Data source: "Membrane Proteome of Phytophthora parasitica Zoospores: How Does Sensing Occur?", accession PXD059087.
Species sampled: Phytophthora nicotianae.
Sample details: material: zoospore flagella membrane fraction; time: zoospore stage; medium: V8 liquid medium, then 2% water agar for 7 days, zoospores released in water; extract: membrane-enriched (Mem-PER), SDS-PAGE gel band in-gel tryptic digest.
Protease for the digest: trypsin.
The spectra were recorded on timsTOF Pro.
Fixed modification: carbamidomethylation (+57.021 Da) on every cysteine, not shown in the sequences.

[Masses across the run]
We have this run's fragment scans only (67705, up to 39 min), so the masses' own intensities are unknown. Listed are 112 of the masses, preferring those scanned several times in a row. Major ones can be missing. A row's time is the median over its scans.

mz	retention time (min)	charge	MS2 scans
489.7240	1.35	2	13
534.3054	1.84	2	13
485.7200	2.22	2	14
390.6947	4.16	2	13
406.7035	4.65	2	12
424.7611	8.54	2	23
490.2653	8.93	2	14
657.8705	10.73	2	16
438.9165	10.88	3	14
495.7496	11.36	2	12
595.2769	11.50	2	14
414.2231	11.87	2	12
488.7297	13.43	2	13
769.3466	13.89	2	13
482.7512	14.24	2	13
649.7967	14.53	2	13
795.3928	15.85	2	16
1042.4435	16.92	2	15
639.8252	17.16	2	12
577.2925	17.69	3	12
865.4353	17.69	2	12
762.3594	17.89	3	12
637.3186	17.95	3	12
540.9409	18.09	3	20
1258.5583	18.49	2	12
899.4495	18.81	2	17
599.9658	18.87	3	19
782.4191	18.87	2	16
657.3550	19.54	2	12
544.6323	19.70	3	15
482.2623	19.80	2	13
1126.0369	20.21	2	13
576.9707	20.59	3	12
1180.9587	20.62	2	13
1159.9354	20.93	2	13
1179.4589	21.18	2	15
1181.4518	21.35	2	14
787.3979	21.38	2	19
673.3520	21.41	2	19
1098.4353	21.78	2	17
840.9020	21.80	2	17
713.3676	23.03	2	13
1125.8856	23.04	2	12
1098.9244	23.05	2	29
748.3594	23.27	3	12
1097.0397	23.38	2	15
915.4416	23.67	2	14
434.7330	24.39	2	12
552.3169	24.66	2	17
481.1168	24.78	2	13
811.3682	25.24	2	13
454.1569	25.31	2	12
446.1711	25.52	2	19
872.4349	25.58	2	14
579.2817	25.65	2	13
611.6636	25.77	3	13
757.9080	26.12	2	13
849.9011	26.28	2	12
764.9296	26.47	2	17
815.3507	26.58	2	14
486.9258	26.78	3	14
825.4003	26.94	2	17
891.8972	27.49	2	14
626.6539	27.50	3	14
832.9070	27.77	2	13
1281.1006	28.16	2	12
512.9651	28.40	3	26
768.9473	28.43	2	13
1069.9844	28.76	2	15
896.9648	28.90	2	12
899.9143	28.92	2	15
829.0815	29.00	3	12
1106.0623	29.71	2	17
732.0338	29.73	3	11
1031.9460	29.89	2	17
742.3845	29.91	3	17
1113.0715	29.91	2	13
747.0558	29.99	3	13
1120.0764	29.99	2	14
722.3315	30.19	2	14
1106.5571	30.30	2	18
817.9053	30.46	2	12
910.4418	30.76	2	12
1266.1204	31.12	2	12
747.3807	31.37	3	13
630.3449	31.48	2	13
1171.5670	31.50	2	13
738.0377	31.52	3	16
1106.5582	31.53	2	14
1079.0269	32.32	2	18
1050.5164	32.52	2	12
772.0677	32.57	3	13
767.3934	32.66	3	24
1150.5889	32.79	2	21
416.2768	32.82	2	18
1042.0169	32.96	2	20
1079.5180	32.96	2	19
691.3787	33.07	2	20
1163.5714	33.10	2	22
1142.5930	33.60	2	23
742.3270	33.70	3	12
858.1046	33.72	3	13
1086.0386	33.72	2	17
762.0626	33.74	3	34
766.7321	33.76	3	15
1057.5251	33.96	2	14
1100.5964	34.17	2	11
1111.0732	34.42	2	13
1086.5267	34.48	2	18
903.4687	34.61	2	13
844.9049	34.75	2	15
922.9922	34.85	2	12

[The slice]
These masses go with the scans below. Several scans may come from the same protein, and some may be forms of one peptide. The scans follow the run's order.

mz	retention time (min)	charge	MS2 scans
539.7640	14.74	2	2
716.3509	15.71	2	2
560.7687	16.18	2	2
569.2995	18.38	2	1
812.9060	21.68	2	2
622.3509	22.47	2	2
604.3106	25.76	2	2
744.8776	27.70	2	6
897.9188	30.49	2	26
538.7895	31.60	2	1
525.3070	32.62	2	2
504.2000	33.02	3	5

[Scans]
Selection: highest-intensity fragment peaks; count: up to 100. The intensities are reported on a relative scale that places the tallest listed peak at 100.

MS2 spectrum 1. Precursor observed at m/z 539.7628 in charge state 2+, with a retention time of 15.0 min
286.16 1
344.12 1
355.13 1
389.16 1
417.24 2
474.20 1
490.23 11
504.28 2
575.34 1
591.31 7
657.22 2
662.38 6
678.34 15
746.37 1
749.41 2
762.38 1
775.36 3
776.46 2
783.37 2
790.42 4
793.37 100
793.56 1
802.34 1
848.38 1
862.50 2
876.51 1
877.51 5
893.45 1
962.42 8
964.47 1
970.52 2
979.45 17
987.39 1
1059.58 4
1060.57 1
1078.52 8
Call: unidentified

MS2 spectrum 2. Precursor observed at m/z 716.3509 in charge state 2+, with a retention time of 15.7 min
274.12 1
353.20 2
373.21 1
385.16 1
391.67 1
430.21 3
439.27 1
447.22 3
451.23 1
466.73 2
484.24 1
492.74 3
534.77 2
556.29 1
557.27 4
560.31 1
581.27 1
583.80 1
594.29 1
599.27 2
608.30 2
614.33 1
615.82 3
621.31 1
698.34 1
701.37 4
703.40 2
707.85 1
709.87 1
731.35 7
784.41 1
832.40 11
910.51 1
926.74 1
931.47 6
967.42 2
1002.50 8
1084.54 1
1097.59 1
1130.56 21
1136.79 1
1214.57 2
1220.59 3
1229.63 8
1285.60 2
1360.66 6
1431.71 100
Call: AMVQAVTHFNDAK
Assignment confidence: probable
Other candidates: none
From: pyridoxal 5'-phosphate synthase (glutamine hydrolyzing) (L914_04131, W2NU71)
Matched peaks: 430.21: b(4) | 447.22: y(4) | 492.74: y(9)-H2O^2+ | 557.27: y(10)-NH3^2+ | 594.29: y(5) | 599.27: b(11)-NH3^2+ | 701.37: b(7) | 707.85: parent-NH3^2+ | 731.35: y(6) | 832.40: y(7) | 931.47: y(8) | 1002.50: y(9) | 1130.56: y(10) | 1214.57: b(11) | 1229.63: y(11) | 1285.60: b(12) | 1360.66: y(12) | 1431.71: parent

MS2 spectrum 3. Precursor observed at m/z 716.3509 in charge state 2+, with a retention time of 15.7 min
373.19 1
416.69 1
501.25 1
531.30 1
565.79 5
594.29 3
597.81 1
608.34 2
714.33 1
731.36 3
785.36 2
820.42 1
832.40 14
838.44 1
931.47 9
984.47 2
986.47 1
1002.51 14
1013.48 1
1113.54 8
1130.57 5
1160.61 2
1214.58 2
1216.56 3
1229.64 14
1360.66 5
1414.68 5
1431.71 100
Same precursor as scan 2 and at about the same time. Recurring here: scan 2's y(5), y(6), y(7), y(8), y(9), y(10), y(11) and y(12).
Call: AMVQAVTHFNDAK
Assignment confidence: probable
Other candidates: none
From: pyridoxal 5'-phosphate synthase (glutamine hydrolyzing) (L914_04131, W2NU71)
Matched peaks: 416.69: y(7)^2+ | 501.25: b(5) | 565.79: y(10)^2+ | 594.29: y(5) | 714.33: y(6)-NH3 | 731.36: y(6) | 820.42: b(8)-H2O | 832.40: y(7) | 838.44: b(8) | 931.47: y(8) | 984.47: y(9)-H2O | 1002.51: y(9) | 1113.54: y(10)-NH3 | 1130.57: y(10) | 1214.58: b(11) | 1229.64: y(11) | 1360.66: y(12) | 1431.71: parent

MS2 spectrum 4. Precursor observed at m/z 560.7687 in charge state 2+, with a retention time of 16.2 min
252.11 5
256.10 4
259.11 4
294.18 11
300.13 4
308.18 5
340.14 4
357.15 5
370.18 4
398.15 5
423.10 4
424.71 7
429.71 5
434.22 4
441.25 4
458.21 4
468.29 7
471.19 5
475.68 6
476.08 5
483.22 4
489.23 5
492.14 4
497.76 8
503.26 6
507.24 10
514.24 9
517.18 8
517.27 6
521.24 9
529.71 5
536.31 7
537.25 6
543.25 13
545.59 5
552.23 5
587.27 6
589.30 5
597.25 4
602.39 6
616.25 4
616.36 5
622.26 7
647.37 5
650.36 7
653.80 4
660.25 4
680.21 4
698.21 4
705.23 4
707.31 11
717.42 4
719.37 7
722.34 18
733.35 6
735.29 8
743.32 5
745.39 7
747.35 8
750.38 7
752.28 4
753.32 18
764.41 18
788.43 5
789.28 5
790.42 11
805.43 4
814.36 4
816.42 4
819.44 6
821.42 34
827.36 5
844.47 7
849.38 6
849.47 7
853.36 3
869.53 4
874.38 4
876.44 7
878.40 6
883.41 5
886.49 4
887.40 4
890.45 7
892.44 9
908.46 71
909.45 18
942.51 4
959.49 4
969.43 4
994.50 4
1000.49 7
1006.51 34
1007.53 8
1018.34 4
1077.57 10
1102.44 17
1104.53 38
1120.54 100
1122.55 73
Call: DPSGNNLEFK
Assignment confidence: secure
Other candidates: none
From: VOC domain-containing protein (AM587_10011512, A0A0W8E0Z2)
Matched peaks: 294.18: y(2) | 471.19: b(5) | 503.26: y(9)^2+ | 536.31: y(4) | 650.36: y(5) | 764.41: y(6) | 821.42: y(7) | 827.36: b(8) | 890.45: y(8)-H2O | 908.46: y(8) | 1120.54: parent

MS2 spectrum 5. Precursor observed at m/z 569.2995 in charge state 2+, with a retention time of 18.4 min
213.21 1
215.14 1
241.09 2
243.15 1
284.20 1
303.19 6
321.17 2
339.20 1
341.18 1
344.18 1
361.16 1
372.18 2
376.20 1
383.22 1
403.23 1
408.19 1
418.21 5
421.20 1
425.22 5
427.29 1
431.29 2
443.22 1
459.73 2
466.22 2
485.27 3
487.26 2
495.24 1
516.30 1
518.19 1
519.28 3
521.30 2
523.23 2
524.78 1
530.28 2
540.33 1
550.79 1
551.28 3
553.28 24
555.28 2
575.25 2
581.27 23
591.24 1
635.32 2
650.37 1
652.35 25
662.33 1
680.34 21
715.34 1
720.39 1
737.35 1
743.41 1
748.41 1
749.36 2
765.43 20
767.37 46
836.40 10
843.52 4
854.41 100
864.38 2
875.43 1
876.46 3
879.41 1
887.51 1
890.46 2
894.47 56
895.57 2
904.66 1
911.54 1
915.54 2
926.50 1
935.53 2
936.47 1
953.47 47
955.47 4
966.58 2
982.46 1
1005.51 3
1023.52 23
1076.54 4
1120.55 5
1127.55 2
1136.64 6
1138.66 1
Call: ALVSSVYDGAR
Assignment confidence: secure
Other candidates: none
From: Transglutaminase elicitor M81D (AM587_10000566, A0A0W8C2P4)
Matched peaks: 284.20: b(3) | 524.78: y(10)-H2O^2+ | 581.27: y(5) | 662.33: y(6)-H2O | 680.34: y(6) | 720.39: b(7) | 749.36: y(7)-H2O | 767.37: y(7) | 836.40: y(8)-H2O | 854.41: y(8) | 953.47: y(9)
Further peaks fit a co-eluting peptide: IEELVQSYR, charge 2, m/z 568.80; its peaks: 425.22: y(3) | 485.27: b(4) | 553.28: y(4) | 652.35: y(5) | 765.43: y(6) | 894.47: y(7) | 1023.52: y(8)

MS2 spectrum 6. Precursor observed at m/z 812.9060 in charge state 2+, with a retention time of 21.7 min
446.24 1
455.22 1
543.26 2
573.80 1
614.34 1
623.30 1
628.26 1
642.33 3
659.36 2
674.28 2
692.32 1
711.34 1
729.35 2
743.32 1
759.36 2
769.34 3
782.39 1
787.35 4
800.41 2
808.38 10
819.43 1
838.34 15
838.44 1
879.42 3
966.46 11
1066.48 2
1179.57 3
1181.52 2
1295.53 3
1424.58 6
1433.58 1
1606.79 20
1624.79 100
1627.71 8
Call: QLGFGGVSAPSSSSTSR
Assignment confidence: probable
Other candidates: none
From: PH domain-containing protein (AM587_10006748, A0A0W8BYU2)
Matched peaks: 446.24: b(4) | 543.26: b(6)-NH3 | 642.33: b(7)-NH3 | 659.36: b(7) | 692.32: y(15)^2+ | 711.34: y(7) | 729.35: b(8)-NH3 | 800.41: b(9)-NH3 | 808.38: y(8) | 879.42: y(9) | 966.46: y(10) | 1179.57: y(13)

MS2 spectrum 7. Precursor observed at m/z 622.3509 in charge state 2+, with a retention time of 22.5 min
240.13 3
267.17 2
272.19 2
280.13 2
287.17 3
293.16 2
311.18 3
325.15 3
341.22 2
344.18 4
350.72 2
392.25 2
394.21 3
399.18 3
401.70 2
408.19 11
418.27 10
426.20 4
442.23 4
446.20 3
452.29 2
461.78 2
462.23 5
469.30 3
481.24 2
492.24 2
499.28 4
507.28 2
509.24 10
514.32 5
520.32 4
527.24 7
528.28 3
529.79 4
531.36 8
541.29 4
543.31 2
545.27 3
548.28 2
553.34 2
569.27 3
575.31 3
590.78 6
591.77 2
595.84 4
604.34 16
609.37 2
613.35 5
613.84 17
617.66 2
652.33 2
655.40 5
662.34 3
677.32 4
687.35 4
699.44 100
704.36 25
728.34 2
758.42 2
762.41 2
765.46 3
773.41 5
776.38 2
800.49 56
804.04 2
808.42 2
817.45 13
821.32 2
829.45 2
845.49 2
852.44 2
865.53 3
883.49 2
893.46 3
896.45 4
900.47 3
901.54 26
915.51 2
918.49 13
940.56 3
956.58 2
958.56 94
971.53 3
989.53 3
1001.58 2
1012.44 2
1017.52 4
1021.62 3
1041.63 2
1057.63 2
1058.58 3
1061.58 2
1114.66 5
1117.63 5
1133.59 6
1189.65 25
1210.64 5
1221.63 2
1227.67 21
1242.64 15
Call: EGVGTTPAILGTK
Assignment confidence: secure
Other candidates: none
From: PH domain-containing protein (AM587_10006748, A0A0W8BYU2)
Matched peaks: 287.17: y(3)-H2O | 325.15: b(4)-H2O | 341.22: y(7)-H2O^2+ | 418.27: y(4) | 426.20: b(5)-H2O | 452.29: internal PAILG | 520.32: y(11)-H2O^2+ | 527.24: b(6)-H2O | 531.36: y(5) | 553.34: internal PAILGT | 613.35: parent-H2O^2+ | 613.84: parent-NH3^2+ | 699.44: y(7) | 800.49: y(8) | 808.42: b(9)-H2O | 901.54: y(9) | 940.56: y(10)-H2O | 958.56: y(10) | 1057.63: y(11) | 1114.66: y(12)

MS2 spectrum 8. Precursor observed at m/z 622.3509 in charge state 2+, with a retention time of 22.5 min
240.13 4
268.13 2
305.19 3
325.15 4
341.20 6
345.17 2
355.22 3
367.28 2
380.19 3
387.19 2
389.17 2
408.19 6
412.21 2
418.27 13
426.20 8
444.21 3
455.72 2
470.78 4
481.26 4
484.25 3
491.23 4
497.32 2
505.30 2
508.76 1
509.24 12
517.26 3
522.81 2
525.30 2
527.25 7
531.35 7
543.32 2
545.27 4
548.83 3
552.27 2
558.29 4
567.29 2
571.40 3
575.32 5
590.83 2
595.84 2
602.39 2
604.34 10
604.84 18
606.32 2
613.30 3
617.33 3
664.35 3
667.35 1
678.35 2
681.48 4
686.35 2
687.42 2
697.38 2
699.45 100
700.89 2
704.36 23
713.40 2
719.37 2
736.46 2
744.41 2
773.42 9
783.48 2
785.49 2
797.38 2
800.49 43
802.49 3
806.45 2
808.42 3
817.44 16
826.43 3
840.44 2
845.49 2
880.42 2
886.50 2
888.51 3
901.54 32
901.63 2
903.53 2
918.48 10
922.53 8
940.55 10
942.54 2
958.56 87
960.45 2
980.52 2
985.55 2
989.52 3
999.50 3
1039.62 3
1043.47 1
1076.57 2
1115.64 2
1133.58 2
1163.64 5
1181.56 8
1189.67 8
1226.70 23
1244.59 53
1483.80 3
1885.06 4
The same precursor as scan 7 and at about the same time. Shared peaks include scan 7's y(4), y(5), y(7), y(8), y(9) and y(10).
Call: EGVGTTPAILGTK
Assignment confidence: secure
Other candidates: none
From: PH domain-containing protein (AM587_10006748, A0A0W8BYU2)
Matched peaks: 268.13: b(3)-H2O | 305.19: y(3) | 325.15: b(4)-H2O | 418.27: y(4) | 426.20: b(5)-H2O | 444.21: b(5) | 470.78: y(10)-H2O^2+ | 527.25: b(6)-H2O | 531.35: y(5) | 548.83: y(12)-H2O^2+ | 602.39: y(6) | 699.45: y(7) | 800.49: y(8) | 808.42: b(9)-H2O | 826.43: b(9) | 901.54: y(9) | 940.55: y(10)-H2O | 958.56: y(10) | 1039.62: y(11)-H2O

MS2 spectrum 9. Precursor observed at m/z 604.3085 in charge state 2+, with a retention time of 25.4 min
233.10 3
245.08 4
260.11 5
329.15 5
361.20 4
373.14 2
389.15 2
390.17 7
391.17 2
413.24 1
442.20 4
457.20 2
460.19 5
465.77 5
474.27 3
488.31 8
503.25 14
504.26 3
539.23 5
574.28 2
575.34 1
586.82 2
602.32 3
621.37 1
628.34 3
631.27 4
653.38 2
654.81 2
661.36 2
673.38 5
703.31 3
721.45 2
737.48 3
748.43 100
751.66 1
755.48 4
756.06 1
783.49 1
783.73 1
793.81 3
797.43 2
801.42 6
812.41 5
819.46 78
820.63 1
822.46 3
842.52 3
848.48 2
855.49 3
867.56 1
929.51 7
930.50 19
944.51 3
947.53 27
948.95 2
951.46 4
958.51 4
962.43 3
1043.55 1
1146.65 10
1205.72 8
Call: EMQAPYELVK
Assignment confidence: secure
Other candidates: none
From: pyridoxal 5'-phosphate synthase (glutamine hydrolyzing) (L914_04131, W2NU71)
Matched peaks: 233.10: a(2) | 389.15: b(3) | 460.19: b(4) | 474.27: y(8)^2+ | 488.31: y(4) | 503.25: internal PYEL | 539.23: b(5)-H2O | 602.32: internal PYELV | 748.43: y(6) | 819.46: y(7) | 929.51: y(8)-H2O | 930.50: y(8)-NH3 | 947.53: y(8) | 962.43: b(8)

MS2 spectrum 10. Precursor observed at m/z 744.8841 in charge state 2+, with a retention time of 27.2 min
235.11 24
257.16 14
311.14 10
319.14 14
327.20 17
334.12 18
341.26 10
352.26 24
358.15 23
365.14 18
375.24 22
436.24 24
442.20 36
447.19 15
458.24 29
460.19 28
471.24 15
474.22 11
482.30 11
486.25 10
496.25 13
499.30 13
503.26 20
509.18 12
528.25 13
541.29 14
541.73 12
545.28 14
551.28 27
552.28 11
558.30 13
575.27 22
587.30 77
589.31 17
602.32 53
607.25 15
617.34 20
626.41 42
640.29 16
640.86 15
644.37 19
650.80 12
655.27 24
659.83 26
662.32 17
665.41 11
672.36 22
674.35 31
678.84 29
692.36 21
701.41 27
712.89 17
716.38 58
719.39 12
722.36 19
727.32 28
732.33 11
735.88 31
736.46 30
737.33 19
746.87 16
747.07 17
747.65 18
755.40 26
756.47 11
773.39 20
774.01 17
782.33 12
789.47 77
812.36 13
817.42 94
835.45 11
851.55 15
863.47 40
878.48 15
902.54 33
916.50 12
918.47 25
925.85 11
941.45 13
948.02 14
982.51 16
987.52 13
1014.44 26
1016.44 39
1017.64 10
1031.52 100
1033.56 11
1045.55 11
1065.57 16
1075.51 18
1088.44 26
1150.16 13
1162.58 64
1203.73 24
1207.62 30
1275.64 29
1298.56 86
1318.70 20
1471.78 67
Call: GGVIMDVTNVEQAR
Assignment confidence: secure
Other candidates: none
From: pyridoxal 5'-phosphate synthase (glutamine hydrolyzing) (L914_04131, W2NU71)
Matched peaks: 327.20: b(4) | 447.19: internal MDVT | 458.24: b(5) | 503.26: y(4) | 602.32: y(5) | 678.84: y(12)-H2O^2+ | 716.38: y(6) | 735.88: parent-H2O^2+ | 773.39: b(8) | 817.42: y(7) | 916.50: y(8) | 1031.52: y(9) | 1162.58: y(10) | 1275.64: y(11)

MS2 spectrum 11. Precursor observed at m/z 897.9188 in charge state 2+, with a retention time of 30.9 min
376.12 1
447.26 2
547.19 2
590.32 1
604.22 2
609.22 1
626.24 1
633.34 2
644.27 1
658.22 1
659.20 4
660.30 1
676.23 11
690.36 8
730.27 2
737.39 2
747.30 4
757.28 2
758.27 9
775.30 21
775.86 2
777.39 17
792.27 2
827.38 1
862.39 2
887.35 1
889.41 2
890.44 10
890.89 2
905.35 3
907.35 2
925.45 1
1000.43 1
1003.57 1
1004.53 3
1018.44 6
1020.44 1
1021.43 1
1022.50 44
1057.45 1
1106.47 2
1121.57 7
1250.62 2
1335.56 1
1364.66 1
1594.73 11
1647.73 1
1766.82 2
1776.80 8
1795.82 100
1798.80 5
Call: unassigned

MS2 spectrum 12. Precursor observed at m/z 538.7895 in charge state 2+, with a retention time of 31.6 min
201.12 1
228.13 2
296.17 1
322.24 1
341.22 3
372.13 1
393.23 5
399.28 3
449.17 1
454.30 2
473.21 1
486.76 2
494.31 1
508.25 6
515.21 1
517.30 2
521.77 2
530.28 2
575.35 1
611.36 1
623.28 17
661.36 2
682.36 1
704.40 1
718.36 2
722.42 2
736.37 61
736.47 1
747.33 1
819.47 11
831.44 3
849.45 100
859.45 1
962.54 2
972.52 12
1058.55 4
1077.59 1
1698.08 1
Call: NILLDDAFR
Assignment confidence: secure
Other candidates: none
From: TKL protein kinase (L914_03485, W2NWL7)
Matched peaks: 228.13: b(2) | 341.22: b(3) | 393.23: y(3) | 449.17: internal DDAF | 454.30: b(4) | 508.25: y(4) | 530.28: parent-NH3^2+ | 623.28: y(5) | 718.36: y(6)-H2O | 736.37: y(6) | 831.44: y(7)-H2O | 849.45: y(7) | 962.54: y(8)

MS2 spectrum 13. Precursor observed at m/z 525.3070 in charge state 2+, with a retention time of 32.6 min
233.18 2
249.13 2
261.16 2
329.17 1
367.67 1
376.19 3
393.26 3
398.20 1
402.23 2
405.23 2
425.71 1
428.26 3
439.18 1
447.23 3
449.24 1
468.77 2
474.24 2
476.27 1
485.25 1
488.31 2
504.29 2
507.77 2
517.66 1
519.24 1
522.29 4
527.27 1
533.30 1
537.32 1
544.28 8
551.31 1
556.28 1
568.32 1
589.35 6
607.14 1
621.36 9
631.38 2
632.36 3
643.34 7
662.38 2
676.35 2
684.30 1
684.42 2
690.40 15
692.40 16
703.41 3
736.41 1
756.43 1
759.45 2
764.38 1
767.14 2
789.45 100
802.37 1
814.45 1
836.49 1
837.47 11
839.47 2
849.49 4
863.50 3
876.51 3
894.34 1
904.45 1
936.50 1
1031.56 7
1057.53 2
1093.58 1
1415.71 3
Call: LFPAVEFVK
Assignment confidence: probable
Other candidates: none
From: Mitochondrial Rho GTPase (L916_21090, W2HV01)
Matched peaks: 261.16: b(2) | 376.19: internal VEF | 468.77: y(8)^2+ | 504.29: y(4)-H2O | 522.29: y(4) | 544.28: internal PAVEF | 621.36: y(5) | 643.34: internal PAVEFV | 692.40: y(6) | 789.45: y(7) | 936.50: y(8)

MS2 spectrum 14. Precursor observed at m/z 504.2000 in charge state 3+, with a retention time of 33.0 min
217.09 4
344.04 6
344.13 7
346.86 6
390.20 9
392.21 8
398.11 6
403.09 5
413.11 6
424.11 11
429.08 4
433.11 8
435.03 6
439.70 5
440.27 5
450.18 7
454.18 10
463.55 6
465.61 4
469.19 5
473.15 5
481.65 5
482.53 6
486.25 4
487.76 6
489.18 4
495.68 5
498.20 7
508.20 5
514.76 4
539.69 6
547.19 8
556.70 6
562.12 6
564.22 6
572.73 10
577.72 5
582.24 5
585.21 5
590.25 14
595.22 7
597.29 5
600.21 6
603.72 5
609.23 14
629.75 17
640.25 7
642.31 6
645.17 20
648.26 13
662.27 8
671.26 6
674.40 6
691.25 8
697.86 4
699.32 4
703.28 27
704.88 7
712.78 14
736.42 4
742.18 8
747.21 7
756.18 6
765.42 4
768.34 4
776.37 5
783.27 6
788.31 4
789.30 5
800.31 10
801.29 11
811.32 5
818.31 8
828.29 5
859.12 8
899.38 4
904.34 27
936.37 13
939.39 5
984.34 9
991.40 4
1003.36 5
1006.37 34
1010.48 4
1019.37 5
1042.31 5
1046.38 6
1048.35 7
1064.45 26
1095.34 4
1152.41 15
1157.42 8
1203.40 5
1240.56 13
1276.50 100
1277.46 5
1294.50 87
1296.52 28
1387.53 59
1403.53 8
Call: no peptide assigned

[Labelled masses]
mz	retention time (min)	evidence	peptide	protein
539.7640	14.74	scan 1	not assigned	-
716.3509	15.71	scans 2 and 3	AMVQAVTHFNDAK	pyridoxal 5'-phosphate synthase (glutamine hydrolyzing) (W2NU71)
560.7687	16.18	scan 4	DPSGNNLEFK	VOC domain-containing protein (A0A0W8E0Z2)
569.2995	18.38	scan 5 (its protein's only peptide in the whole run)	ALVSSVYDGAR	Transglutaminase elicitor M81D (A0A0W8C2P4) (rests on one peptide)
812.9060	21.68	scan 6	QLGFGGVSAPSSSSTSR	PH domain-containing protein (A0A0W8BYU2)
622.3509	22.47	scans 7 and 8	EGVGTTPAILGTK	PH domain-containing protein (A0A0W8BYU2)
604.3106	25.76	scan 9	EMQAPYELVK	pyridoxal 5'-phosphate synthase (glutamine hydrolyzing) (W2NU71)
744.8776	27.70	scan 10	GGVIMDVTNVEQAR	pyridoxal 5'-phosphate synthase (glutamine hydrolyzing) (W2NU71)
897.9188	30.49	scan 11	not assigned	-
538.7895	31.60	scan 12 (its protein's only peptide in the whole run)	NILLDDAFR	TKL protein kinase (W2NWL7) (rests on one peptide)
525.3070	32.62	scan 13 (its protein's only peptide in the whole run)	LFPAVEFVK	Mitochondrial Rho GTPase (W2HV01) (rests on one peptide)
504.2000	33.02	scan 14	not assigned	-

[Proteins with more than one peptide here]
- Scans 2, 3, 9 and 10: 3 peptides of pyridoxal 5'-phosphate synthase (glutamine hydrolyzing) (L914_04131, W2NU71). These scans cover residues 30-43, 199-208 and 261-273 of its 310 residues.
- Scans 6, 7 and 8: 2 peptides of PH domain-containing protein (AM587_10006748, A0A0W8BYU2). These scans cover residues 145-161 and 887-899 of its 984 residues.